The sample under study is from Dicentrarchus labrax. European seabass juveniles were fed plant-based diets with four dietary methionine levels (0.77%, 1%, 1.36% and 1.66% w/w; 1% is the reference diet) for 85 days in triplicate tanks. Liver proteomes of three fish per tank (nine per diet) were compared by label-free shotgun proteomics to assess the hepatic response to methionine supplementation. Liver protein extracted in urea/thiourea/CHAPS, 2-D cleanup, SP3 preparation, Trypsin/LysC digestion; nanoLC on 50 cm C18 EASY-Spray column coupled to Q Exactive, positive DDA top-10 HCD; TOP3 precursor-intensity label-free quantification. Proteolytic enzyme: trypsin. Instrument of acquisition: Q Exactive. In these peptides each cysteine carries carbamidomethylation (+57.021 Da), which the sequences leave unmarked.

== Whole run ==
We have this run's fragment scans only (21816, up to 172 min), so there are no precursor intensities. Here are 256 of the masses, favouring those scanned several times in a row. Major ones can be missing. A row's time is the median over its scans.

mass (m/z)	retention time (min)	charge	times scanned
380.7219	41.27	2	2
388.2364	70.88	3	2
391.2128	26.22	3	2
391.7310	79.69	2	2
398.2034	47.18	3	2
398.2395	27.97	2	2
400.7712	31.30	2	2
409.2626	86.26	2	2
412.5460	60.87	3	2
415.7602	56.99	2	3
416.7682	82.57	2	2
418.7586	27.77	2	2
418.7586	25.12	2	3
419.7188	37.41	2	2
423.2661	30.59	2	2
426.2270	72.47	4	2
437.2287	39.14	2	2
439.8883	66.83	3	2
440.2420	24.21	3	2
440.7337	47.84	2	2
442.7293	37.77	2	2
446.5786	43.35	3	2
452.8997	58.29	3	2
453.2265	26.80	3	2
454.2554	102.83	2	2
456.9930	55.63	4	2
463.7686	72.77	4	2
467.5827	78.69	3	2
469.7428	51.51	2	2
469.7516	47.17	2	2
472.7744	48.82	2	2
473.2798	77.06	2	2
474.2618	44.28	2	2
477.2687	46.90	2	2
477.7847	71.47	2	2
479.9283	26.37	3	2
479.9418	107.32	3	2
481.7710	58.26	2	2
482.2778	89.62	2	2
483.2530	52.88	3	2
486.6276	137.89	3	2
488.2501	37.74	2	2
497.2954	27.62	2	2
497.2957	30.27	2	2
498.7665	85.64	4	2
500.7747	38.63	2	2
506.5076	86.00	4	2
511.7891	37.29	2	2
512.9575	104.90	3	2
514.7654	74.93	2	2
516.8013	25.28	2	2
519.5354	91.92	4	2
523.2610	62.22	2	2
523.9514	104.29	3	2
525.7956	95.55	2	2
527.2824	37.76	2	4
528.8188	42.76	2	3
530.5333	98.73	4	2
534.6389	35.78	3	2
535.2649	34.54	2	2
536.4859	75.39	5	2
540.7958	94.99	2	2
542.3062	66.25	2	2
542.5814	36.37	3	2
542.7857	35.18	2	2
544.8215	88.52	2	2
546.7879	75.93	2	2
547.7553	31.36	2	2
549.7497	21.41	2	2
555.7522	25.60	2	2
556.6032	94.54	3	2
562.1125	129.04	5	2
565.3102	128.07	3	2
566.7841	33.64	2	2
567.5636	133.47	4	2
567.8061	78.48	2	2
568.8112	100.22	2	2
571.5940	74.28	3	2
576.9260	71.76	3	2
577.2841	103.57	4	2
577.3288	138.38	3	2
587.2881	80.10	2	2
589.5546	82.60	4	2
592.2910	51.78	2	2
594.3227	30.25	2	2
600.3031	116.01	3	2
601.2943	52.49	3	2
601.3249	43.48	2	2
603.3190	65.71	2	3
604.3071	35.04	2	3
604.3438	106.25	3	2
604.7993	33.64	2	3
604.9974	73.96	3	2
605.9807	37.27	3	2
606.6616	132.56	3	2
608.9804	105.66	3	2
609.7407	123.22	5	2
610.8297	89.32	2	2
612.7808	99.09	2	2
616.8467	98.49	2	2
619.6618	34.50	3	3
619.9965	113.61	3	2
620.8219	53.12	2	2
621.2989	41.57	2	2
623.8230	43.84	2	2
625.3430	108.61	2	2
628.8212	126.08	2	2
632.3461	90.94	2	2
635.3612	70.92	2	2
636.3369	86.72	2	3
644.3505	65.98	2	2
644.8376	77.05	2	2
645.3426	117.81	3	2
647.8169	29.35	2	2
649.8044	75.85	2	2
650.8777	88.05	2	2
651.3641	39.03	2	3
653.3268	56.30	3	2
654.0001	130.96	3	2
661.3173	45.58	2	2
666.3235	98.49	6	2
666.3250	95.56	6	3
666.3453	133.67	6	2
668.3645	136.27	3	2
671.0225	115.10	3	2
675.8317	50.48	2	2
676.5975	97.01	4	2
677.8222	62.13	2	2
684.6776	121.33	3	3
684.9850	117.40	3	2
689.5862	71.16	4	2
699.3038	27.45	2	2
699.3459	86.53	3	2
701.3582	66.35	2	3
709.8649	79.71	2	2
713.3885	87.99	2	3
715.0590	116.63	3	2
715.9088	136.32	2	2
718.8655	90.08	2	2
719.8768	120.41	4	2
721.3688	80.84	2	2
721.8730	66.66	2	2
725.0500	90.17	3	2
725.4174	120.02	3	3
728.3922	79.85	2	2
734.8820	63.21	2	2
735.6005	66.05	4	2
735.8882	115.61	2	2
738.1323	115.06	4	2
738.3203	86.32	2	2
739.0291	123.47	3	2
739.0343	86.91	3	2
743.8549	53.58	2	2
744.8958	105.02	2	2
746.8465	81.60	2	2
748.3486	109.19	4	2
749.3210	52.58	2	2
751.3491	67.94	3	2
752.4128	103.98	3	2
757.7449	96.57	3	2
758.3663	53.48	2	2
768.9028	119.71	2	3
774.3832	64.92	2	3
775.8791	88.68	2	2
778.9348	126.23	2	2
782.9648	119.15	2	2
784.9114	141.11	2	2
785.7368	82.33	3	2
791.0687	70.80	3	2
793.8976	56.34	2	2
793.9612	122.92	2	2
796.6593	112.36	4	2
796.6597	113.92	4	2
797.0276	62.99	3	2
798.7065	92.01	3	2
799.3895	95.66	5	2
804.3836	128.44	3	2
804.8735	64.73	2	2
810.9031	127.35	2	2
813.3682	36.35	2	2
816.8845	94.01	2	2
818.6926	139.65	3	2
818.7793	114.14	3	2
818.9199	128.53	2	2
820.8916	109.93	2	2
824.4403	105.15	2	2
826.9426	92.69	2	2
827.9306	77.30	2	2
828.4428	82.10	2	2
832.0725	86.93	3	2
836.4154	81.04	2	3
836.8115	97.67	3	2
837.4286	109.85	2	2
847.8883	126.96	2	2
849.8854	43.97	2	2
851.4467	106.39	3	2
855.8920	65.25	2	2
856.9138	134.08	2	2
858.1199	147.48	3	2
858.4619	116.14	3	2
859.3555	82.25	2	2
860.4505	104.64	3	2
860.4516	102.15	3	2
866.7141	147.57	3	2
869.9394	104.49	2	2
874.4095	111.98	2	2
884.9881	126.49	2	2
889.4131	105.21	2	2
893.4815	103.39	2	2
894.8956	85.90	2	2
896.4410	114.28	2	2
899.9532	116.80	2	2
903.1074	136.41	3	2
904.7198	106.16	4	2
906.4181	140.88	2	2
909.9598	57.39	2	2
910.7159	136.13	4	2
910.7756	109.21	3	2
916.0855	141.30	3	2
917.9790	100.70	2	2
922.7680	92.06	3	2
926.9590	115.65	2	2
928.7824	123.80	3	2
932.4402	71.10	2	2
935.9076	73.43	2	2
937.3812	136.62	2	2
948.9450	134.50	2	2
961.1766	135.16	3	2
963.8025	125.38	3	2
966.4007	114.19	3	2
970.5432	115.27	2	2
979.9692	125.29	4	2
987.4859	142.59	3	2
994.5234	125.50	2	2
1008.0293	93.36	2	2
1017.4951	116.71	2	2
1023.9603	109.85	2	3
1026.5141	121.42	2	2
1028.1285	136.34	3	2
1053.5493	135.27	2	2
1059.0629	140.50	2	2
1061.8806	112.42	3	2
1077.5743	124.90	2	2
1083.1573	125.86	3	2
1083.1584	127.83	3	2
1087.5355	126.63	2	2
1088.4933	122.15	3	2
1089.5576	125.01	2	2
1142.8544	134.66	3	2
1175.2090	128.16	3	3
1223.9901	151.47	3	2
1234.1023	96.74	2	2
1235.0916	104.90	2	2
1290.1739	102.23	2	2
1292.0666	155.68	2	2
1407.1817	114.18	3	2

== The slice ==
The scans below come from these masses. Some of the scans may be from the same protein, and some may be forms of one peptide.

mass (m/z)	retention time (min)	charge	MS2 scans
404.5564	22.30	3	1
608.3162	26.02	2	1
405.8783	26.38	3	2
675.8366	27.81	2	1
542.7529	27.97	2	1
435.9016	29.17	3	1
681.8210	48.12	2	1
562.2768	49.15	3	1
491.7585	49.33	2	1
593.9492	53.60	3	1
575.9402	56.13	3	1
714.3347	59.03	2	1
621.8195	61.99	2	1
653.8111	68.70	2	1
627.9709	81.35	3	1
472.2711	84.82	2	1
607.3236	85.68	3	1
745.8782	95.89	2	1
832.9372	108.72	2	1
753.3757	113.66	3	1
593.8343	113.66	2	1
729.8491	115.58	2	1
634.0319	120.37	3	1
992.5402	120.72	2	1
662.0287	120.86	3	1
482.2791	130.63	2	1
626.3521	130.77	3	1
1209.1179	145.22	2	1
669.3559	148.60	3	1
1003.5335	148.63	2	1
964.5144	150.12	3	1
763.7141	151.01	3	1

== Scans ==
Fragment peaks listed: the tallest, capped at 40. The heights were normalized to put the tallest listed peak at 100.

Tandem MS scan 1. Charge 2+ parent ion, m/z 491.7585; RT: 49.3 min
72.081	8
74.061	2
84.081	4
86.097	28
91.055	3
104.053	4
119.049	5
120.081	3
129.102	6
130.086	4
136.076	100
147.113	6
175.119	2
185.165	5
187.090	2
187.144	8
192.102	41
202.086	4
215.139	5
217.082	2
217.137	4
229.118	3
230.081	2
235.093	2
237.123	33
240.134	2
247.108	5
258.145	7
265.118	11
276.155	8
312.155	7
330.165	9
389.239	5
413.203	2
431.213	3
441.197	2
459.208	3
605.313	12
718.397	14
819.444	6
Annotation: 147.113 is y1 +K | 276.155 is y2 +E | 389.239 is y3 +L | 605.313 is y5 +DT | 718.397 is y6 +I | 819.444 is y7 +T | 265.118 is b2 +YT | 129.102 is y1-H2O | 130.086 is y1-NH3 | 258.145 is y2-H2O | 247.108 is b2-H2O | 237.123 is a2 | 187.144 is int(TI-CO) | 215.139 is int(TI) | 217.082 is int(DT) | 229.118 is int(ID) | 312.155 is int(TID-H2O) | 330.165 is int(TID) | 431.213 is int(TIDT) | 459.208 is int(DTLE) | 74.061 is T immonium | 84.081 is K-NH3 immonium | 86.097 is L/I immonium | 136.076 is Y immonium
Suggested sequence: YTIDTLEK
Match probability: 0.99
Alternative assignments: -
Source protein: Cytochrome P450 2F2-like (LOC127353444, A0A8P4G8B7)

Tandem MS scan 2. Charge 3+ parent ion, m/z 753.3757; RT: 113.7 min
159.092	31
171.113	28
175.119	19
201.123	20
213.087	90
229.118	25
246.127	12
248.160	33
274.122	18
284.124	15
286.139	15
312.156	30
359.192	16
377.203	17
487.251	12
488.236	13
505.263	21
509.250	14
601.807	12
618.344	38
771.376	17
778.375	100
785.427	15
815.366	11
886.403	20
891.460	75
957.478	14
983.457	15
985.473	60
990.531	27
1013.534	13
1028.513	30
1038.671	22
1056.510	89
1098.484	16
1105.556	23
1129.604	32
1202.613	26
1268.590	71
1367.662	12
Annotation: 248.160 is y2 +TK | 377.203 is y3 +E | 505.263 is y4 +Q | 618.344 is y5 +L | 778.375 is y6 +C | 891.460 is y7 +L | 990.531 is y8 +V | 1105.556 is y9 +D | 1202.613 is y10 +P | 601.807 is y10^2 | 171.113 is b2 +GL | 286.139 is b3 +D | 985.473 is b8 | 1056.510 is b9 +A | 1268.590 is b11 +PD | 1367.662 is b12 +V | 359.192 is y3-H2O | 487.251 is y4-H2O | 488.236 is y4-NH3 | 957.478 is a8 | 1028.513 is a9 | 201.123 is int(LD-CO) | 213.087 is int(PD) | 229.118 is int(LD) | 246.127 is int(LC-CO) | 274.122 is int(LC) | 284.124 is int(APD) | 312.156 is int(PDV) | 159.092 is W immonium
Suggested sequence: GLDWVREEAPDVLCLQETK
Match probability: 0.99
Alternative assignments: -
Source protein: exodeoxyribonuclease III (apex1, A0A8C4E3B2)

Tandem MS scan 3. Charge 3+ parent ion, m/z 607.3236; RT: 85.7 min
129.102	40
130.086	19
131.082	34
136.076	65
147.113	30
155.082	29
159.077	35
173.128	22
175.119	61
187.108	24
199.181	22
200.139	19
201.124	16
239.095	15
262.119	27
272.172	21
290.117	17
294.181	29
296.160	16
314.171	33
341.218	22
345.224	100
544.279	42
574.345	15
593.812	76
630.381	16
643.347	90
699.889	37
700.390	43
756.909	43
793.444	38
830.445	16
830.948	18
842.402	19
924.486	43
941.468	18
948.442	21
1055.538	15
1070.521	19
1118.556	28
Annotation: 175.119 is y1 +R | 345.224 is y3 +LG | 544.279 is y10^2 | 593.812 is y11^2 +V | 643.347 is y12^2 +V | 699.889 is y13^2 +L | 756.909 is y14^2 +N | 830.445 is y15^2 +F | 159.077 is b2 +GT | 1070.521 is y10-NH3 | 131.082 is a2 | 262.119 is int(FN) | 700.390 is y13^2 M+1 | 830.948 is y15^2 M+1
Suggested sequence: GTFNLVVGGVREEDLGR via the M+2 peak
Match probability: 0.99
Alternative assignments: -
Source protein: Myosin light chain kinase, smooth muscle (A0A8P4KKQ7)

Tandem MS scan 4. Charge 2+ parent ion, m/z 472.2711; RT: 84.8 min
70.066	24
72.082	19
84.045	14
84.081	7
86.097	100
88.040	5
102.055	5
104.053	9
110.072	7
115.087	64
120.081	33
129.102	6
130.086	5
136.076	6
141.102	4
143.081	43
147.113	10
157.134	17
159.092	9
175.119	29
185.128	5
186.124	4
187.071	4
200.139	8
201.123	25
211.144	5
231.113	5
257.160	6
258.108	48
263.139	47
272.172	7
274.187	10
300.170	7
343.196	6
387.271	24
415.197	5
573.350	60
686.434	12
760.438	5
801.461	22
Annotation: 175.119 is y1 +R | 274.187 is y2 +V | 387.271 is y3 +L | 573.350 is y4 +W | 686.434 is y5 +I | 801.461 is y6 +D | 143.081 is b2 +AA | 258.108 is b3 +D | 257.160 is y2-NH3 | 115.087 is a2 | 187.071 is int(AD) | 300.170 is int(IW) | 415.197 is int(DIW) | 72.082 is V immonium | 86.097 is L/I immonium | 88.040 is D immonium | 159.092 is W immonium
Suggested sequence: AADIWLVR
Match probability: 0.99
Alternative assignments: -
Source protein: UDP-glucuronosyltransferase (A0A8P4KNN2)

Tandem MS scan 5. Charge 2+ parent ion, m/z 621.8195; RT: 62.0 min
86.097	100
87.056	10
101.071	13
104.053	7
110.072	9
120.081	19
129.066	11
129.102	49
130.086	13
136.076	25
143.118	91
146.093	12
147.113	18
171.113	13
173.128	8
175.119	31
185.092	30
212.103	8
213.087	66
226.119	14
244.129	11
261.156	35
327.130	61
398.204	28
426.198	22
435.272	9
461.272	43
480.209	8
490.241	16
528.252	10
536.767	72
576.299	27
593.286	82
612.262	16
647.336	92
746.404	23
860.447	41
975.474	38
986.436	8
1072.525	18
Annotation: 147.113 is y1 +K | 261.156 is y2 +N | 461.272 is y4 +SL | 576.299 is y5 +D | 647.336 is y6 +A | 746.404 is y7 +V | 860.447 is y8 +N | 975.474 is y9 +D | 1072.525 is y10 +P | 536.767 is y10^2 | 171.113 is b2 +GL | 129.102 is y1-H2O | 130.086 is y1-NH3 | 244.129 is y2-NH3 | 528.252 is y10-NH3^2 | 480.209 is b5-NH3 | 143.118 is a2 | 185.092 is int(PD-CO) | 213.087 is int(PD) | 327.130 is int(PDN) | 426.198 is int(PDNV) | 612.262 is int(PDNVAD) | 86.097 is L/I immonium | 87.056 is N immonium
Suggested sequence: GLPDNVADSLNK
Match probability: 0.99
Alternative assignments: -
Source protein: a variant or close relative of UTP--glucose-1-phosphate uridylyltransferase (LOC127355046, A0A8P4GLJ1)

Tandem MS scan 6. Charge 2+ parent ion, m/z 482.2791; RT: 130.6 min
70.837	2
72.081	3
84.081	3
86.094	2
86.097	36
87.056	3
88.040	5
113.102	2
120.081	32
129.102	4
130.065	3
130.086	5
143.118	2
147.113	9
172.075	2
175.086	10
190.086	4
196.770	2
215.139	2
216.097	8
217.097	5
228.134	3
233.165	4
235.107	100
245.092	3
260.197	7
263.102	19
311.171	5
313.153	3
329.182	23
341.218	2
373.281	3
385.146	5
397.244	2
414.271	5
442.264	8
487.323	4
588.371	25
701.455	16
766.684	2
Annotation: 147.113 is y1 +K | 260.197 is y2 +L | 373.281 is y3 +L | 487.323 is y4 +N | 588.371 is y5 +T | 701.455 is y6 +I | 263.102 is b2 +DF | 129.102 is y1-H2O | 130.086 is y1-NH3 | 245.092 is b2-H2O | 88.040 is a1 | 235.107 is a2 | 215.139 is int(IT) | 216.097 is int(TN) | 228.134 is int(NL) | 311.171 is int(ITN-H2O) | 329.182 is int(ITN) | 341.218 is int(NLL) | 442.264 is int(ITNL) | 84.081 is K-NH3 immonium | 86.097 is L/I immonium | 87.056 is N immonium | 120.081 is F immonium
Suggested sequence: DFITNLLK
Match probability: 0.99
Alternative assignments: -
Source protein: Myosin light chain kinase, smooth muscle (A0A8P4KKQ7)

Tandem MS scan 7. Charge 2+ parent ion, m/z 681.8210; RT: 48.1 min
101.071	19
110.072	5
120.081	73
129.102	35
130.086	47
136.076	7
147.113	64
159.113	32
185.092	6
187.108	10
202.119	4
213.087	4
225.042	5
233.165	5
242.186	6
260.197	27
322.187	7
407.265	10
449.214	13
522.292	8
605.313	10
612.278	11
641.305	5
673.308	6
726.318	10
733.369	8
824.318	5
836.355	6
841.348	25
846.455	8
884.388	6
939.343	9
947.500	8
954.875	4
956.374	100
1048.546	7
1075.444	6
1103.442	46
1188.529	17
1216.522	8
Annotation: 147.113 is y1 +K | 260.197 is y2 +I | 407.265 is y3 +F | 522.292 is y4 +D | 449.214 is b3 +RYE | 612.278 is b4 +Y | 726.318 is b5 +N | 841.348 is b6 +D | 956.374 is b7 +D | 1103.442 is b8 +F | 1216.522 is b9 +I | 129.102 is y1-H2O | 130.086 is y1-NH3 | 242.186 is y2-H2O | 1188.529 is y9-H2O | 824.318 is b6-NH3 | 939.343 is b7-NH3 | 1075.444 is a8 | 673.308 is p-NH3^2 | 120.081 is F immonium | 136.076 is Y immonium
Suggested sequence: RYEYNDDFIK
Match probability: 0.99
Alternative assignments: -
Source protein: Cytochrome P450 2F2-like (LOC127353444, A0A8P4G8B7)

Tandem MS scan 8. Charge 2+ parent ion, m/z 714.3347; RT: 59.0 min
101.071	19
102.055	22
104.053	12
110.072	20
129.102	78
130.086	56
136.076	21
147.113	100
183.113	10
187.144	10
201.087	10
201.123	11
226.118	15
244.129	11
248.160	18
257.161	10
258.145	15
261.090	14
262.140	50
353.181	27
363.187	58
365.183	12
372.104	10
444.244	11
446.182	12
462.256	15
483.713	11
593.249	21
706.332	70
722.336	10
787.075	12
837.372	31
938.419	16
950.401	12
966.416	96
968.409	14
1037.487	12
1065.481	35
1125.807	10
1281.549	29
Annotation: 147.113 is y1 +K | 262.140 is y2 +D | 363.187 is y3 +T | 462.256 is y4 +V | 722.336 is y6 +ME | 446.182 is b3 +RCE | 593.249 is b4 +F | 706.332 is b5 +I | 837.372 is b6 +M | 966.416 is b7 +E | 483.713 is b7^2 | 1065.481 is b8 +V | 1281.549 is b10 +TD | 129.102 is y1-H2O | 130.086 is y1-NH3 | 244.129 is y2-H2O | 444.244 is y4-H2O | 938.419 is a7 | 1037.487 is a8 | 183.113 is int(VT-H2O) | 201.123 is int(VT) | 261.090 is int(ME) | 102.055 is E immonium | 104.053 is M immonium
Suggested sequence: RCEFIMEVTDK
Match probability: 0.99
Alternative assignments: -
Source protein: UTP--glucose-1-phosphate uridylyltransferase (LOC127355046, A0A8P4GLJ1)

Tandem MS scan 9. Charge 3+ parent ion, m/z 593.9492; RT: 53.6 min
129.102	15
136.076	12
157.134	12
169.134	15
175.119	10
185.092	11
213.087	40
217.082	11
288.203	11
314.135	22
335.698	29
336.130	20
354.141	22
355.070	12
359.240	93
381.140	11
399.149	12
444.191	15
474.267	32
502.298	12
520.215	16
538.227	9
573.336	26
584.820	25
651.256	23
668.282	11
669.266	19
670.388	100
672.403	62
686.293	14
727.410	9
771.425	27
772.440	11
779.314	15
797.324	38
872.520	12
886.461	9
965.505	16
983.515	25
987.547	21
Annotation: 359.240 is y3 +LRA | 474.267 is y4 +D | 573.336 is y5 +V | 670.388 is y6 +P | 335.698 is y6^2 | 886.461 is y8 +DT | 983.515 is y9 +P | 217.082 is b2 +ES | 354.141 is b3 +H | 538.227 is b5 +PS | 669.266 is b6 +M | 797.324 is b7 +Q | 965.505 is y9-H2O | 336.130 is b3-H2O | 520.215 is b5-H2O | 651.256 is b6-H2O | 779.314 is b7-H2O | 185.092 is int(PS) | 213.087 is int(PD) | 314.135 is int(PDT) | 444.191 is int(PSMQ)
Suggested sequence: ESHPSMQPDTPVDLRA
Match probability: 0.99
Alternative assignments: -
Source protein: Maleylacetoacetate isomerase (gstz1, A0A8P4G375)

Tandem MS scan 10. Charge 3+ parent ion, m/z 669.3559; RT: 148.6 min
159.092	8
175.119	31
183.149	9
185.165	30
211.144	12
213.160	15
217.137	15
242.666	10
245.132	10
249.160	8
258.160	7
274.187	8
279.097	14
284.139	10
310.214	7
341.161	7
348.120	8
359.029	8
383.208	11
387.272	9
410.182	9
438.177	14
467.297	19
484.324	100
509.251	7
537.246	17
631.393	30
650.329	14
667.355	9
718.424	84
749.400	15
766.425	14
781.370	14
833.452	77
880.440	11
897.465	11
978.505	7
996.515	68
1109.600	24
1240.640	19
Annotation: 175.119 is y1 +R | 274.187 is y2 +V | 387.272 is y3 +L | 484.324 is y4 +P | 242.666 is y4^2 | 631.393 is y5 +F | 718.424 is y6 +S | 833.452 is y7 +D | 996.515 is y8 +Y | 1109.600 is y9 +L | 1240.640 is y10 +M | 213.160 is b2 +LV | 667.355 is b6 | 766.425 is b7 +V | 897.465 is b8 +M | 467.297 is y4-NH3 | 978.505 is y8-H2O | 650.329 is b6-NH3 | 749.400 is b7-NH3 | 880.440 is b8-NH3 | 185.165 is a2 | 183.149 is int(PL-CO) | 211.144 is int(PL) | 217.137 is int(ML-CO) | 245.132 is int(ML) | 279.097 is int(YD) | 284.139 is int(PW) | 310.214 is int(PLV) | 341.161 is int(GPW) | 383.208 is int(PWV) | 159.092 is W immonium
Suggested sequence: LVNGPWVMLYDSFPLVR
Match probability: 0.99
Alternative assignments: -
Source protein: Cytochrome P450 2F2-like (LOC127353444, A0A8P4G8B7)

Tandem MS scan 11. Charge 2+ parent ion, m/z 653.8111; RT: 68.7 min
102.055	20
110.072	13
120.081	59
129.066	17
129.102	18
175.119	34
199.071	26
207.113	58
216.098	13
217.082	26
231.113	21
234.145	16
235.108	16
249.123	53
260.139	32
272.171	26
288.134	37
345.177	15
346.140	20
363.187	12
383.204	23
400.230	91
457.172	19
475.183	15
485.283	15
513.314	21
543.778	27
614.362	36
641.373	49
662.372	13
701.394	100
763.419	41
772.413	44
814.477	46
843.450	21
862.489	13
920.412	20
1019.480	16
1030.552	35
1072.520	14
Annotation: 175.119 is y1 +R | 272.171 is y2 +P | 485.283 is y4 +NV | 641.373 is y6 +GV | 772.413 is y7 +M | 843.450 is y8 +A | 1072.520 is y10 +N(deam)N | 235.108 is b2 +SF | 207.113 is a2 | 120.081 is F immonium
Suggested sequence: SFN(deam)NAMGVNVPR
Match probability: 0.70
Alternative assignments: SFNN(deam)AMGVNVPR (prob. 0.30)
Same sequence; the site is what is uncertain.
Source protein: UTP--glucose-1-phosphate uridylyltransferase (LOC127355046, A0A8P4GLJ1)

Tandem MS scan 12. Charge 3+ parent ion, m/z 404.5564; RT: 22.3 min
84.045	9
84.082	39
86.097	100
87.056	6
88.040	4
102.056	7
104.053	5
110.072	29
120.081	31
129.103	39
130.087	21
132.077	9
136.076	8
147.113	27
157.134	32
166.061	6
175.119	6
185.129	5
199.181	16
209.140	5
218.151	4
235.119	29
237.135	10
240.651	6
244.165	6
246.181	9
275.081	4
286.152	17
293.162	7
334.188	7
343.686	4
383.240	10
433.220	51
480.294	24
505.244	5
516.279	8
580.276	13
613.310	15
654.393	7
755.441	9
Annotation: 147.113 is y1 +K | 246.181 is y2 +V | 383.240 is y3 +H | 480.294 is y4 +P | 240.651 is y4^2 | 286.152 is b2 +RE | 433.220 is b3 +F | 129.103 is y1-H2O | 130.087 is y1-NH3 | 613.310 is b5-H2O | 334.188 is int(PHV) | 84.045 is E-H2O immonium | 84.082 is K-NH3 immonium | 102.056 is E immonium | 110.072 is H immonium | 120.081 is F immonium
Suggested sequence: REFPTTPHVK
Match probability: 0.99
Alternative assignments: -
Source protein: UTP--glucose-1-phosphate uridylyltransferase (LOC127355046, A0A8P4GLJ1)

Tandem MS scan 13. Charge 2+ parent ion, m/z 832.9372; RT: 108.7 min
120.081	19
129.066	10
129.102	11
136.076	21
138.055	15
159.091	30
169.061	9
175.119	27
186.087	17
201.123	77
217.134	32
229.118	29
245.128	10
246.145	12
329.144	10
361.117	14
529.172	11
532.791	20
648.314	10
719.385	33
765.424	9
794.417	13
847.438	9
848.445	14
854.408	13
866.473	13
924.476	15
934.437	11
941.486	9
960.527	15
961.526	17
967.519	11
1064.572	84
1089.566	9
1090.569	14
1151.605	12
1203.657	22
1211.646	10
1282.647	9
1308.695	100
Annotation: 175.119 is y1 +R | 765.424 is y6 | 866.473 is y7 +T | 967.519 is y8 +T | 1064.572 is y9 +P | 532.791 is y9^2 | 1211.646 is y10 +F | 1308.695 is y11 +P | 229.118 is b2 +DL | 201.123 is a2 | 217.134 is int(PF-CO) | 245.128 is int(PF) | 120.081 is F immonium | 136.076 is Y immonium
Suggested sequence: DLQPFPTTQSLVYR
Match probability: 0.99
Alternative assignments: -
Source protein: Ribosome biogenesis protein BOP1 (BOP1, A0A8P4KJ14)

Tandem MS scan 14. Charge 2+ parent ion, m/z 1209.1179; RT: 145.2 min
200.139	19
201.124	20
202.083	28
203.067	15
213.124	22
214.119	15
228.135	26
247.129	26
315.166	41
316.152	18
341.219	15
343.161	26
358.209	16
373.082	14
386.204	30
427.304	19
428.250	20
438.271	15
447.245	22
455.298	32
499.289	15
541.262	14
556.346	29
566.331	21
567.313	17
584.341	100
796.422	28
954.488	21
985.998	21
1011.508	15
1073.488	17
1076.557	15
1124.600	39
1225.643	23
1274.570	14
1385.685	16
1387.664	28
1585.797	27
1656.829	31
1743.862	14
Annotation: 247.129 is y2 +DL | 447.245 is y4 +LS | 455.298 is b4 | 584.341 is b5 +E | 796.422 is b7 +PD | 954.488 is b9 +GT | 1011.508 is b10 +G | 1124.600 is b11 +L | 1225.643 is b12 +T | 1385.685 is b13 +C | 1585.797 is b15 +SL | 1656.829 is b16 +A | 1743.862 is b17 +S | 985.998 is b19^2 +NI | 316.152 is y3-H2O | 438.271 is b4-NH3 | 566.331 is b5-H2O | 567.313 is b5-NH3 | 427.304 is a4 | 556.346 is a5 | 200.139 is int(IN-CO) | 201.124 is int(SL) | 202.083 is int(SN) | 203.067 is int(SD) | 214.119 is int(NV) | 228.135 is int(IN) | 315.166 is int(SNI) | 341.219 is int(NIL) | 343.161 is int(NVE) | 386.204 is int(LASN) | 428.250 is int(SNIL) | 541.262 is int(PDGTGL)
Suggested sequence: KINVEPDGTGLTCSLASNILSDL
Match probability: 0.99
Alternative assignments: -
Source protein: Peroxiredoxin-5 (A0A8K2A5E9)

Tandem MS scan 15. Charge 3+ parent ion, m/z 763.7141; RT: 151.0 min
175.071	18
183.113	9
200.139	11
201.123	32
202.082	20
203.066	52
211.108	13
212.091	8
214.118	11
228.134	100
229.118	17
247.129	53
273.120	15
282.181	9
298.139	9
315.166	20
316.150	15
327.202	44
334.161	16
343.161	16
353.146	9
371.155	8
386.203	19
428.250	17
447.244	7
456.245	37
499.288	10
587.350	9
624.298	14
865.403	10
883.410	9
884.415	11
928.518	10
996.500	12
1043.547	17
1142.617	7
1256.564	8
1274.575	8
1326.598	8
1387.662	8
Relative to scan 14, this peptide measures about 128.10 Da lighter. Shared peaks include scan 14's y2 and y4. Moved by the same mass: scan 14's b4 to 327.202 (b3 here), b5 to 456.245 (b4 here), b10 to 883.410 (b9 here), b11 to 996.500 (b10 here).
Annotation: 247.129 is y2 +DL | 334.161 is y3 +S | 447.244 is y4 +L | 228.134 is b2 +IN | 327.202 is b3 +V | 456.245 is b4 +E | 883.410 is b9 | 996.500 is b10 +L | 229.118 is y2-H2O | 316.150 is y3-H2O | 211.108 is b2-NH3 | 865.403 is b9-H2O | 1326.598 is b13-H2O | 200.139 is a2 | 428.250 is a4 | 175.071 is int(SD-CO) | 183.113 is int(SL-H2O) | 201.123 is int(SL) | 202.082 is int(SN) | 203.066 is int(SD) | 214.118 is int(NV) | 273.120 is int(ASN) | 315.166 is int(SNI) | 343.161 is int(NVE) | 371.155 is int(PDGT) | 386.203 is int(LASN)
Suggested sequence: INVEPDGTGLTCSLASNILSDL
Match probability: 0.90
Alternative assignments: -
Source protein: Peroxiredoxin-5 (A0A8K2A5E9)

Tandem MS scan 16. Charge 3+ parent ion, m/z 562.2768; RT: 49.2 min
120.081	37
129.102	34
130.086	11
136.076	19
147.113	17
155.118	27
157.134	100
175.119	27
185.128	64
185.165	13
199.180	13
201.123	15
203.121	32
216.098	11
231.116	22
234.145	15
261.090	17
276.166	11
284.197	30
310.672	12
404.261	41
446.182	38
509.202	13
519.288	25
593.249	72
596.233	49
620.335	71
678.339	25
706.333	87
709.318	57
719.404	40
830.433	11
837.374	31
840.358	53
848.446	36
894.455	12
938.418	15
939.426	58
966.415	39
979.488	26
Compared with scan 8, this peptide measures about 257.15 Da heavier. The peaks in common include scan 8's b3, b4, b5, b6 and b7. Moved by the same mass: that scan's y1 to 404.261 (y3 here), y2 to 519.288 (y4 here), y3 to 620.335 (y5 here), y4 to 719.404 (y6 here), y6 to 979.488 (y8 here).
Annotation: 175.119 is y1 +R | 276.166 is y2 +T | 404.261 is y3 +K | 519.288 is y4 +D | 620.335 is y5 +T | 310.672 is y5^2 | 719.404 is y6 +V | 848.446 is y7 +E | 979.488 is y8 +M | 446.182 is b3 +RCE | 593.249 is b4 +F | 706.333 is b5 +I | 837.374 is b6 +M | 966.415 is b7 +E | 830.433 is y7-H2O | 678.339 is a5 | 938.418 is a7 | 201.123 is int(VT) | 261.090 is int(ME) | 120.081 is F immonium
Suggested sequence: RCEFIMEVTDKTR
Match probability: 0.99
Alternative assignments: -
Source protein: UTP--glucose-1-phosphate uridylyltransferase (LOC127355046, A0A8P4GLJ1)

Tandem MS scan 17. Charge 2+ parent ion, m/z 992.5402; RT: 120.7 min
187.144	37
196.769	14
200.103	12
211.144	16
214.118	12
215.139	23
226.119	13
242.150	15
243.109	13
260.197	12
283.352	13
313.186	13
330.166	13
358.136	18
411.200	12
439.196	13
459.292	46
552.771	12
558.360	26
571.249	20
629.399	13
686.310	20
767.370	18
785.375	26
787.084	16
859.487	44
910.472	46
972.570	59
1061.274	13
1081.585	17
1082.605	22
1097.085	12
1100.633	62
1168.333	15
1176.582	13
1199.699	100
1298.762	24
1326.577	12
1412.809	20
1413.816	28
Annotation: 260.197 is y2 +IK | 459.292 is y5 +GAA | 558.360 is y6 +V | 629.399 is y7 +A | 859.487 is y9 +ET | 972.570 is y10 +L | 1100.633 is y11 +Q | 1199.699 is y12 +V | 1298.762 is y13 +V | 1412.809 is y14 +N | 215.139 is b2 +TL | 330.166 is b3 +D | 686.310 is b7 | 785.375 is b8 +V | 767.370 is b8-H2O | 187.144 is a2 | 200.103 is int(GAA) | 214.118 is int(NV) | 242.150 is int(QL) | 243.109 is int(QN) | 313.186 is int(NVV) | 358.136 is int(DGGQ) | 1413.816 is y14 M+1
Suggested sequence: TLDGGQNVVQLETAVGAAIK
Match probability: 0.99
Alternative assignments: -
Source protein: a variant or close relative of UTP--glucose-1-phosphate uridylyltransferase (LOC127355046, A0A8P4GLJ1)

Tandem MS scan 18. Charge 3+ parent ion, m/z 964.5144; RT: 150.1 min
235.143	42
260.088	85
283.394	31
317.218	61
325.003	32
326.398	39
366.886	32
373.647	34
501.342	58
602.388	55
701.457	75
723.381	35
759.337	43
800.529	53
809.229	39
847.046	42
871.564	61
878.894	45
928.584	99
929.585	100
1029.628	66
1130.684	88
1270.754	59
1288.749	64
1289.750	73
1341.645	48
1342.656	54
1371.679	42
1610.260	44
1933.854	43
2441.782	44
Annotation: 317.218 is y3 +GLK | 501.342 is y5 +AL | 602.388 is y6 +T | 701.457 is y7 +V | 800.529 is y8 +V | 871.564 is y9 +A | 928.584 is y10 +G | 1029.628 is y11 +T | 1130.684 is y12 +T | 1288.749 is y14 +SA | 260.088 is b3 +SGD | 759.337 is b8 | 1341.645 is b14 | 929.585 is y10 M+1 | 1289.750 is y14 M+1 | 1342.656 is b14 M+1
Suggested sequence: SGDAPMTVNQLGVAYVSATTGAVVTALGLK
Match probability: 0.90
Alternative assignments: -
Source protein: Sidoreflexin (sfxn3, A0A8P4FZ04)

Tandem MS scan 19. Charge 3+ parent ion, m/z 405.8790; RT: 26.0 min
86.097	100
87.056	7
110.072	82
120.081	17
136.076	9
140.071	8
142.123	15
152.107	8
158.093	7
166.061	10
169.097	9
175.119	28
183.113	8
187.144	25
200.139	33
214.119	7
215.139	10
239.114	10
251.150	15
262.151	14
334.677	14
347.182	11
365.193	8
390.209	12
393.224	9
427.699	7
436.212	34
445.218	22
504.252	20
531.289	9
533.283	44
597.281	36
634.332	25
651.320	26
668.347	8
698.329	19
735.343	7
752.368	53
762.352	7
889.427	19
Annotation: 175.119 is y1 +R | 262.151 is y2 +S | 390.209 is y3 +Q | 504.252 is y4 +N | 651.320 is y5 +F | 752.368 is y6 +T | 889.427 is y7 +H | 445.218 is y7^2 | 214.119 is b2 +VN | 158.093 is y1-NH3 | 735.343 is y6-NH3 | 436.212 is y7-H2O^2 | 239.114 is int(HT) | 251.150 is int(IH) | 365.193 is int(NIH) | 86.097 is L/I immonium | 87.056 is N immonium | 110.072 is H immonium | 120.081 is F immonium
Suggested sequence: VNIHTFNQSR
Match probability: 0.99
Alternative assignments: -
Source protein: UTP--glucose-1-phosphate uridylyltransferase (LOC127355046, A0A8P4GLJ1)

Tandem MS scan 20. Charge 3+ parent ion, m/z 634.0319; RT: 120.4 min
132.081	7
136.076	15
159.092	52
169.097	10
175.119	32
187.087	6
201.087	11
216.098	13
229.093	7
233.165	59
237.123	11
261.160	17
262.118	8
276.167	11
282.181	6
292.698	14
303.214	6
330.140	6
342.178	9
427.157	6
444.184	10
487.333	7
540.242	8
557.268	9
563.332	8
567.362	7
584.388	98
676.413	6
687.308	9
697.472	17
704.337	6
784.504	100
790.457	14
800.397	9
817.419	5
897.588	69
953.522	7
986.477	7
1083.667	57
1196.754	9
Annotation: 175.119 is y1 +R | 303.214 is y2 +K | 487.333 is y4 +AI | 584.388 is y5 +P | 292.698 is y5^2 | 697.472 is y6 +L | 784.504 is y7 +S | 897.588 is y8 +I | 1083.667 is y9 +W | 1196.754 is y10 +L | 261.160 is b2 +IF | 704.337 is b6 | 817.419 is b7 +L | 567.362 is y5-NH3 | 687.308 is b6-NH3 | 800.397 is b7-NH3 | 986.477 is b8-NH3 | 233.165 is a2 | 169.097 is int(PA) | 216.098 is int(NT) | 229.093 is int(NN) | 262.118 is int(FN) | 282.181 is int(LPA) | 330.140 is int(NTN) | 342.178 is int(NNL) | 444.184 is int(NTNN) | 159.092 is W immonium
Suggested sequence: IFNTNNLWISLPAIKR
Match probability: 0.99
Alternative assignments: -
Source protein: UTP--glucose-1-phosphate uridylyltransferase (LOC127355046, A0A8P4GLJ1)

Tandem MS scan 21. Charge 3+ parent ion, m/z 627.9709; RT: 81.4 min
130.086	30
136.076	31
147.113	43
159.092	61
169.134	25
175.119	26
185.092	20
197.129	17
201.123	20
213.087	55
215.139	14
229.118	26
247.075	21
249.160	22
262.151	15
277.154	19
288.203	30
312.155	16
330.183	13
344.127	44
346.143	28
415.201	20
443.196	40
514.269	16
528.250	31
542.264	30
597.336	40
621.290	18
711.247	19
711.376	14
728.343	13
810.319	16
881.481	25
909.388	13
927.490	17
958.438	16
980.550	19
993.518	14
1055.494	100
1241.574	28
Annotation: 147.113 is y1 +K | 711.376 is y6 | 958.438 is y8 +SC | 1055.494 is y9 +P | 528.250 is y9^2 | 1241.574 is y10 +W | 621.290 is y10^2 | 197.129 is b2 +VP | 312.155 is b3 +D | 443.196 is b4 +M | 542.264 is b5 +V | 130.086 is y1-NH3 | 169.134 is a2 | 415.201 is a4 | 514.269 is a5 | 185.092 is int(PS) | 213.087 is int(PD) | 247.075 is int(DM) | 330.183 is int(MVV) | 344.127 is int(PDM) | 346.143 is int(DMV) | 711.247 is int(PSCHND) | 728.343 is int(PDMVVW) | 159.092 is W immonium
Suggested sequence: VPDMVVWPSCHNDVVK
Match probability: 0.99
Alternative assignments: -
Source protein: Alkylglycerone-phosphate synthase (agps, A0A8P4K9Y8)

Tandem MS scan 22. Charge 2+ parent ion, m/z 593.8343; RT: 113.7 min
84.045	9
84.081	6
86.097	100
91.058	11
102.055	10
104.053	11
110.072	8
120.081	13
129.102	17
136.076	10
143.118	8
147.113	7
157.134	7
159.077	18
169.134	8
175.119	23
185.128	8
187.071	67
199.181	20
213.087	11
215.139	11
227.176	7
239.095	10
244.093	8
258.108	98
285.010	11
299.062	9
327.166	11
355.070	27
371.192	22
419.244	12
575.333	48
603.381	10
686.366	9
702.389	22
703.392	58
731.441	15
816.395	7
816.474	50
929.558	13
Annotation: 175.119 is y1 +R | 419.244 is y3 +LM | 575.333 is y5 +GV | 703.392 is y6 +Q | 816.474 is y7 +L | 929.558 is y8 +L | 187.071 is b2 +DA | 258.108 is b3 +A | 371.192 is b4 +L | 686.366 is y6-NH3 | 159.077 is a2 | 157.134 is int(AL-CO) | 185.128 is int(AL) | 199.181 is int(LL-CO) | 227.176 is int(LL) | 84.045 is Q-NH3 immonium | 86.097 is L/I immonium | 104.053 is M immonium
Suggested sequence: DAALLQGVLMR
Match probability: 0.99
Alternative assignments: -
Source protein: Glutathione synthetase (gss, A0A8C4F825)

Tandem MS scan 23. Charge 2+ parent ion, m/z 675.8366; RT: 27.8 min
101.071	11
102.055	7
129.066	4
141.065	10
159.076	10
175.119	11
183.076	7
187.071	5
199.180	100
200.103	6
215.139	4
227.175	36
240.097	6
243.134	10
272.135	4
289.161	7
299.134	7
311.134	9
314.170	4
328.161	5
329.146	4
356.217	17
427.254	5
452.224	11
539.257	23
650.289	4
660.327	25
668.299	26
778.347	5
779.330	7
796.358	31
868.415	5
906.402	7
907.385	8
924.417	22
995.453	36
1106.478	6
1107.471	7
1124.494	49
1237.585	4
Annotation: 175.119 is y1 +R | 289.161 is y2 +N | 452.224 is y3 +Y | 539.257 is y4 +S | 668.299 is y5 +E | 796.358 is y6 +Q | 924.417 is y7 +Q | 995.453 is y8 +A | 1124.494 is y9 +E | 1237.585 is y10 +I | 227.175 is b2 +II | 356.217 is b3 +E | 427.254 is b4 +A | 272.135 is y2-NH3 | 650.289 is y5-H2O | 778.347 is y6-H2O | 779.330 is y6-NH3 | 906.402 is y7-H2O | 907.385 is y7-NH3 | 1106.478 is y9-H2O | 1107.471 is y9-NH3 | 199.180 is a2 | 200.103 is int(AQ) | 215.139 is int(IE-CO) | 243.134 is int(IE) | 311.134 is int(EAQ-H2O) | 314.170 is int(IEA) | 328.161 is int(AQQ) | 329.146 is int(EAQ) | 101.071 is Q immonium | 102.055 is E immonium
Suggested sequence: IIEAQQESYNR
Match probability: 0.99
Alternative assignments: -
Source protein: Small RNA binding exonuclease protection factor La (ssb, A0A8C4IQ95)

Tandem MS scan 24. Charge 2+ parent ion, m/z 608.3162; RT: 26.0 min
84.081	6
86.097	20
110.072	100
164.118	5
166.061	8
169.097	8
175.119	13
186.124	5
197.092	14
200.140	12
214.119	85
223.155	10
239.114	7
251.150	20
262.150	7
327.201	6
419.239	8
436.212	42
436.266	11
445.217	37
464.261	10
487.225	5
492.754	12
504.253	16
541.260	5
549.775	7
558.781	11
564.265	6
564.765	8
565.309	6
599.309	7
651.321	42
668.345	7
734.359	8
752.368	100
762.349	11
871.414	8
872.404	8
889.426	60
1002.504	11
The same neutral mass as scan 19, at another charge and at about the same time. Recurring here: scan 19's b2, y1, y2, y4, y5, y6, y7 and y7^2.
Annotation: 175.119 is y1 +R | 262.150 is y2 +S | 504.253 is y4 +NQ | 651.321 is y5 +F | 752.368 is y6 +T | 889.426 is y7 +H | 445.217 is y7^2 | 1002.504 is y8 +I | 558.781 is y9^2 +N | 214.119 is b2 +VN | 327.201 is b3 +I | 464.261 is b4 +H | 565.309 is b5 +T | 487.225 is y4-NH3 | 734.359 is y6-H2O | 871.414 is y7-H2O | 872.404 is y7-NH3 | 436.212 is y7-H2O^2 | 492.754 is y8-H2O^2 | 549.775 is y9-H2O^2 | 197.092 is b2-NH3 | 186.124 is a2 | 436.266 is a4 | 599.309 is p-H2O^2 | 223.155 is int(IH-CO) | 239.114 is int(HT) | 251.150 is int(IH) | 86.097 is L/I immonium | 110.072 is H immonium
Suggested sequence: VNIHTFNQSR
Match probability: 0.99
Alternative assignments: -
Source protein: UTP--glucose-1-phosphate uridylyltransferase (LOC127355046, A0A8P4GLJ1)

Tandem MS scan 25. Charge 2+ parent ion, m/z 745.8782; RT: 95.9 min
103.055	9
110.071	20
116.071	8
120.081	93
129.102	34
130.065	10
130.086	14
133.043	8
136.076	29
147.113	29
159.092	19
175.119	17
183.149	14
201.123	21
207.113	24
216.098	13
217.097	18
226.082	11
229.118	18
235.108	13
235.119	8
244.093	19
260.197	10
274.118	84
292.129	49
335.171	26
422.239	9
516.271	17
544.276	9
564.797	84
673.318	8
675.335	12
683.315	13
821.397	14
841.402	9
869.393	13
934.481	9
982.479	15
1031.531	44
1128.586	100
Annotation: 147.113 is y1 +K | 260.197 is y2 +L | 821.397 is y6 | 934.481 is y7 +I | 1031.531 is y8 +P | 516.271 is y8^2 | 1128.586 is y9 +P | 564.797 is y9^2 | 235.108 is b2 +FS | 292.129 is b3 +G | 129.102 is y1-H2O | 130.086 is y1-NH3 | 217.097 is b2-H2O | 274.118 is b3-H2O | 207.113 is a2 | 216.098 is int(SGA) | 422.239 is int(PPIN) | 683.315 is int(PPINCT) | 120.081 is F immonium | 133.043 is C(cam) immonium | 159.092 is W immonium
Suggested sequence: FSGAPPINCTWLK
Match probability: 0.99
Alternative assignments: -
Source protein: Myosin light chain kinase, smooth muscle (A0A8P4KKQ7)

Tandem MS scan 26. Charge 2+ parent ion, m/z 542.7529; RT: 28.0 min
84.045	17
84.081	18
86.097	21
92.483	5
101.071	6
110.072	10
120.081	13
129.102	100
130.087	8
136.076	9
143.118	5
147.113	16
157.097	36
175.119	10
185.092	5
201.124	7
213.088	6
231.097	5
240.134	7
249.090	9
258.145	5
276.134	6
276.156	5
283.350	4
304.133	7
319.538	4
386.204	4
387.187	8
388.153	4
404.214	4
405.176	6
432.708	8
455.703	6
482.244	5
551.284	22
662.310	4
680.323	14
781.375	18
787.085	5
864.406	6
Annotation: 147.113 is y1 +K | 276.156 is y2 +E | 404.214 is y3 +Q | 551.284 is y4 +F | 680.323 is y5 +E | 781.375 is y6 +T | 157.097 is b2 +GV | 304.133 is b3 +M(ox) | 405.176 is b4 +T | 130.087 is y1-NH3 | 258.145 is y2-H2O | 386.204 is y3-H2O | 387.187 is y3-NH3 | 662.310 is y5-H2O | 864.406 is y7-CH4SO | 455.703 is y7-H2O^2 | 240.134 is b3-CH4SO | 129.102 is a2 | 276.134 is a3 | 213.088 is int(TE-H2O) | 231.097 is int(TE) | 249.090 is int(M(ox)T) | 84.045 is E-H2O immonium | 84.081 is K-NH3 immonium | 101.071 is Q immonium | 120.081 is F immonium
Suggested sequence: GVM(ox)TEFQEK
Match probability: 0.99
Alternative assignments: -
Source protein: UTP--glucose-1-phosphate uridylyltransferase (LOC127355046, A0A8P4GLJ1)

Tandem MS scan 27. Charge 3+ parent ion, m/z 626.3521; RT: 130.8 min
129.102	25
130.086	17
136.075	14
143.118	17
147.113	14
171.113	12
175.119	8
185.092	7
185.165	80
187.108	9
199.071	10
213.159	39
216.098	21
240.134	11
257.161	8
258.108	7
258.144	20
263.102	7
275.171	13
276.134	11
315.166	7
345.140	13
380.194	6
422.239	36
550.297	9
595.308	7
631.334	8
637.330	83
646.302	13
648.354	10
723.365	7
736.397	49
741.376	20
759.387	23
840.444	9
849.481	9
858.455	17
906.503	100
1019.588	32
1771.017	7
Annotation: 147.113 is y1 +K | 275.171 is y2 +Q | 422.239 is y3 +F | 550.297 is y4 +Q | 637.330 is y5 +S | 736.397 is y6 +V | 849.481 is y7 +L | 906.503 is y8 +G | 1019.588 is y9 +L | 213.159 is b2 +VI | 631.334 is b6 | 759.387 is b7 +Q | 858.455 is b8 +V | 129.102 is y1-H2O | 130.086 is y1-NH3 | 257.161 is y2-H2O | 258.144 is y2-NH3 | 741.376 is b7-H2O | 840.444 is b8-H2O | 185.165 is a2 | 143.118 is int(LG-CO) | 171.113 is int(LG) | 187.108 is int(VS) | 216.098 is int(SQ) | 258.108 is int(EQ) | 276.134 is int(QF) | 315.166 is int(VSQ) | 345.140 is int(SEQ)
Suggested sequence: VITTSEQVLGLVSQFQK
Match probability: 0.99
Alternative assignments: -
Source protein: Malonyl-CoA decarboxylase, mitochondrial (mlycd, A0A8P4G8T6)

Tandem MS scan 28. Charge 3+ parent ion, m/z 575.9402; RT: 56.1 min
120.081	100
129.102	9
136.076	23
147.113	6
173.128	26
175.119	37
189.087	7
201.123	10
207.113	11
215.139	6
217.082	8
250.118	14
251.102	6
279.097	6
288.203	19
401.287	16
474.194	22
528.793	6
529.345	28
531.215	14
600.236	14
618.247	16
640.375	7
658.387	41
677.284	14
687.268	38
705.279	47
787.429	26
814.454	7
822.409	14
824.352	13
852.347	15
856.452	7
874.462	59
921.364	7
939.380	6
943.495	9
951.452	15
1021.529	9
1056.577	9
Annotation: 175.119 is y1 +R | 288.203 is y2 +I | 401.287 is y3 +L | 529.345 is y4 +Q | 658.387 is y5 +E | 787.429 is y6 +E | 874.462 is y7 +S | 1021.529 is y8 +F | 474.194 is b4 | 531.215 is b5 +G | 618.247 is b6 +S | 705.279 is b7 +S | 852.347 is b8 +F | 939.380 is b9 +S | 640.375 is y5-H2O | 856.452 is y7-H2O | 600.236 is b6-H2O | 687.268 is b7-H2O | 921.364 is b9-H2O | 677.284 is a7 | 824.352 is a8 | 189.087 is int(SE-CO) | 217.082 is int(SE) | 120.081 is F immonium
Suggested sequence: RSDDGSSFSEEQLIR
Match probability: 0.99
Alternative assignments: -
Source protein: Cytochrome P450 2F2-like (LOC127353444, A0A8P4G8B7)

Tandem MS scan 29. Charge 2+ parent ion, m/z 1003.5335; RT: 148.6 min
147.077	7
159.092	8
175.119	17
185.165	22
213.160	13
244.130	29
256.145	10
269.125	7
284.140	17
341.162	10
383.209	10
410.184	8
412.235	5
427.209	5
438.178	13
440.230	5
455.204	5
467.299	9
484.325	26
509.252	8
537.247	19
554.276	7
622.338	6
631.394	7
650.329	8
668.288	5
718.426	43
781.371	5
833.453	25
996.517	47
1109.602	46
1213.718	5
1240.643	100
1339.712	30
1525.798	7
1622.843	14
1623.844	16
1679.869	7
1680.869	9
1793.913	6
The same neutral mass as scan 10, at another charge and at about the same time. Recurring here: scan 10's y1, y4, y5, y6, y7, y8, y9 and y10.
Annotation: 175.119 is y1 +R | 484.325 is y4 +PLV | 631.394 is y5 +F | 718.426 is y6 +S | 833.453 is y7 +D | 996.517 is y8 +Y | 1109.602 is y9 +L | 1240.643 is y10 +M | 1339.712 is y11 +V | 1525.798 is y12 +W | 1622.843 is y13 +P | 1679.869 is y14 +G | 1793.913 is y15 +N | 213.160 is b2 +LV | 467.299 is y4-NH3 | 650.329 is b6-NH3 | 185.165 is a2 | 256.145 is int(PW-CO) | 269.125 is int(NGP) | 284.140 is int(PW) | 341.162 is int(GPW) | 383.209 is int(PWV) | 440.230 is int(GPWV) | 455.204 is int(NGPW) | 159.092 is W immonium | 1623.844 is y13 M+1 | 1680.869 is y14 M+1
Suggested sequence: LVNGPWVMLYDSFPLVR
Match probability: 0.99
Alternative assignments: -
Source protein: Cytochrome P450 2F2-like (LOC127353444, A0A8P4G8B7)

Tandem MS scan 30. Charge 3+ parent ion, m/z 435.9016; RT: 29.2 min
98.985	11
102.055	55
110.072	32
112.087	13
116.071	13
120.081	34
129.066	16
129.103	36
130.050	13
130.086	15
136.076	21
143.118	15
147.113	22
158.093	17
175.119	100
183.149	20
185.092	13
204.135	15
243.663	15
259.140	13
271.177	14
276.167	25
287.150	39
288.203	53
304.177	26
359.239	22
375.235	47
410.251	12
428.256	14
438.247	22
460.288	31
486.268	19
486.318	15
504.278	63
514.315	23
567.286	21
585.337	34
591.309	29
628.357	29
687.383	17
Annotation: 175.119 is y1 +R | 276.167 is y2 +T | 375.235 is y3 +V | 504.278 is y4 +E | 591.309 is y5 +S | 304.177 is b2 +FR | 514.315 is b4 +PL | 628.357 is b5 +N | 158.093 is y1-NH3 | 259.140 is y2-NH3 | 486.268 is y4-H2O | 287.150 is b2-NH3 | 486.318 is a4 | 102.055 is E immonium | 112.087 is R-NH3 immonium | 120.081 is F immonium
Suggested sequence: FRPLNSSEVTR
Match probability: 0.99
Alternative assignments: -
Source protein: Kinesin-like protein (LOC127361604, A0A8C4HBH8)

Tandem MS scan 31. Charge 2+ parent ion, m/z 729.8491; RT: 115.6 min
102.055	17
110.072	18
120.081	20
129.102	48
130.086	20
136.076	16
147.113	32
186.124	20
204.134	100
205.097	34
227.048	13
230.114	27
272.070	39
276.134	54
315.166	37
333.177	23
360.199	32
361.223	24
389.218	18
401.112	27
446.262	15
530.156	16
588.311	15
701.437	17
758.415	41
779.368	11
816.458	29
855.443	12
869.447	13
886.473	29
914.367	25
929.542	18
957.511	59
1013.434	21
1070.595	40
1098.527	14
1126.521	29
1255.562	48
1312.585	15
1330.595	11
Annotation: 147.113 is y1 +K | 204.134 is y2 +G | 333.177 is y3 +E | 446.262 is y4 +L | 701.437 is y6 +RV | 816.458 is y7 +D | 929.542 is y8 +I | 272.070 is b2 +CQ(-nh3) | 401.112 is b3 +E | 530.156 is b4 +E | 914.367 is b7 +IDR | 1013.434 is b8 +V | 1126.521 is b9 +L | 1255.562 is b10 +E | 1312.585 is b11 +G | 129.102 is y1-H2O | 130.086 is y1-NH3 | 186.124 is y2-H2O | 315.166 is y3-H2O | 1098.527 is a9 | 102.055 is E immonium
Suggested sequence: CQ(-nh3)EEIDRVLEGK
Match probability: 0.75
Alternative assignments: something else (prob. 0.25)
Source protein: Cytochrome P450 2F2-like (LOC127353444, A0A8P4G8B7), if the peptide is right

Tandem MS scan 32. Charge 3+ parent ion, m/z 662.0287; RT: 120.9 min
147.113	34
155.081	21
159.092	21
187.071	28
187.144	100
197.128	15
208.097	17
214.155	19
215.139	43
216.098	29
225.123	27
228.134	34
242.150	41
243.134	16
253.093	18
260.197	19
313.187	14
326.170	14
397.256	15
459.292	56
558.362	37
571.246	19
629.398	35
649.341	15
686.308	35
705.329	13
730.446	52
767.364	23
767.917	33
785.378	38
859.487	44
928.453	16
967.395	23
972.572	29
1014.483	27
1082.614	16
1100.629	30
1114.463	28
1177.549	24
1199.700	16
Same neutral mass as scan 17, at another charge and at about the same time. Shared peaks include scan 17's y2, y5, y6, y7, y9, y10, y11 and y12.
Annotation: 147.113 is y1 +K | 260.197 is y2 +I | 459.292 is y5 +GAA | 558.362 is y6 +V | 629.398 is y7 +A | 730.446 is y8 +T | 859.487 is y9 +E | 972.572 is y10 +L | 1100.629 is y11 +Q | 1199.700 is y12 +V | 215.139 is b2 +TL | 686.308 is b7 | 785.378 is b8 +V | 1082.614 is y11-H2O | 197.128 is b2-H2O | 767.364 is b8-H2O | 187.144 is a2 | 214.155 is int(QL-CO) | 225.123 is int(LE-H2O) | 228.134 is int(VQ) | 242.150 is int(QL) | 243.134 is int(LE) | 313.187 is int(NVV)
Suggested sequence: TLDGGQNVVQLETAVGAAIK
Match probability: 0.99
Alternative assignments: -
Source protein: a variant or close relative of UTP--glucose-1-phosphate uridylyltransferase (LOC127355046, A0A8P4GLJ1)

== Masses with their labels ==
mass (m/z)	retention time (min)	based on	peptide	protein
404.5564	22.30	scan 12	REFPTTPHVK	UTP--glucose-1-phosphate uridylyltransferase (A0A8P4GLJ1)
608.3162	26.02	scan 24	VNIHTFNQSR	UTP--glucose-1-phosphate uridylyltransferase (A0A8P4GLJ1)
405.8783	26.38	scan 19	VNIHTFNQSR	UTP--glucose-1-phosphate uridylyltransferase (A0A8P4GLJ1)
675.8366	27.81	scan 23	IIEAQQESYNR	ssb
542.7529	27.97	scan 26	GVM(ox)TEFQEK	UTP--glucose-1-phosphate uridylyltransferase (A0A8P4GLJ1)
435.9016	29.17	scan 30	FRPLNSSEVTR	Kinesin-like protein (A0A8C4HBH8)
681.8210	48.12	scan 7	RYEYNDDFIK	Cytochrome P450 2F2-like (A0A8P4G8B7)
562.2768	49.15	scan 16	RCEFIMEVTDKTR	UTP--glucose-1-phosphate uridylyltransferase (A0A8P4GLJ1)
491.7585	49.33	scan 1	YTIDTLEK	Cytochrome P450 2F2-like (A0A8P4G8B7)
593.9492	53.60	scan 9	ESHPSMQPDTPVDLRA	gstz1
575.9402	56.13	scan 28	RSDDGSSFSEEQLIR	Cytochrome P450 2F2-like (A0A8P4G8B7)
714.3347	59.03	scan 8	RCEFIMEVTDK	UTP--glucose-1-phosphate uridylyltransferase (A0A8P4GLJ1)
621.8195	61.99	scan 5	GLPDNVADSLNK	a variant or close relative of UTP--glucose-1-phosphate uridylyltransferase (A0A8P4GLJ1)
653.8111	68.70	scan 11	SFN(deam)NAMGVNVPR (site uncertain)	UTP--glucose-1-phosphate uridylyltransferase (A0A8P4GLJ1)
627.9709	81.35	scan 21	VPDMVVWPSCHNDVVK	agps
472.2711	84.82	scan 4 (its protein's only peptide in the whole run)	AADIWLVR	UDP-glucuronosyltransferase (A0A8P4KNN2) (rests on one peptide)
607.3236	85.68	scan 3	GTFNLVVGGVREEDLGR via the M+2 peak	Myosin light chain kinase, smooth muscle (A0A8P4KKQ7)
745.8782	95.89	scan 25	FSGAPPINCTWLK	Myosin light chain kinase, smooth muscle (A0A8P4KKQ7)
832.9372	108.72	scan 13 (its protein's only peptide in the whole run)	DLQPFPTTQSLVYR	BOP1 (rests on one peptide)
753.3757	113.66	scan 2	GLDWVREEAPDVLCLQETK	apex1
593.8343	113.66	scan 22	DAALLQGVLMR	gss
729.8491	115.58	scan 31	CQ(-nh3)EEIDRVLEGK (uncertain)	Cytochrome P450 2F2-like (A0A8P4G8B7), if the peptide is right
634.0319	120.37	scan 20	IFNTNNLWISLPAIKR	UTP--glucose-1-phosphate uridylyltransferase (A0A8P4GLJ1)
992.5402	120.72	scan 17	TLDGGQNVVQLETAVGAAIK	a variant or close relative of UTP--glucose-1-phosphate uridylyltransferase (A0A8P4GLJ1)
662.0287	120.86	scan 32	TLDGGQNVVQLETAVGAAIK	a variant or close relative of UTP--glucose-1-phosphate uridylyltransferase (A0A8P4GLJ1)
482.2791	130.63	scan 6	DFITNLLK	Myosin light chain kinase, smooth muscle (A0A8P4KKQ7)
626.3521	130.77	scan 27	VITTSEQVLGLVSQFQK	mlycd
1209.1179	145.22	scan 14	KINVEPDGTGLTCSLASNILSDL	Peroxiredoxin-5 (A0A8K2A5E9)
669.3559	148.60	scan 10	LVNGPWVMLYDSFPLVR	Cytochrome P450 2F2-like (A0A8P4G8B7)
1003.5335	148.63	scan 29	LVNGPWVMLYDSFPLVR	Cytochrome P450 2F2-like (A0A8P4G8B7)
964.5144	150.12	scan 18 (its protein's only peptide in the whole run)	SGDAPMTVNQLGVAYVSATTGAVVTALGLK	sfxn3 (rests on one peptide)
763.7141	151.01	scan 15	INVEPDGTGLTCSLASNILSDL	Peroxiredoxin-5 (A0A8K2A5E9)

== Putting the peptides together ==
- Scans 1, 7, 10, 28 and 29: 4 peptides of Cytochrome P450 2F2-like (LOC127353444, A0A8P4G8B7). These scans cover residues 150-157, 185-194, 206-222 and 272-286 of its 489 residues. Scan 31 may belong here too.
- Scans 3, 6 and 25: 3 peptides of Myosin light chain kinase, smooth muscle (A0A8P4KKQ7). These scans cover residues 85-101, 901-913 and 1334-1341 of its 1345 residues.
- Scans 5, 8, 11, 12, 16, 17, 19, 20, 24, 26 and 32: 9 peptides of UTP--glucose-1-phosphate uridylyltransferase (LOC127355046, A0A8P4GLJ1) or of its close relatives.
- Scans 14 and 15: 2 peptides of Peroxiredoxin-5 (A0A8K2A5E9). These scans cover residues 168-190 of its 190 residues.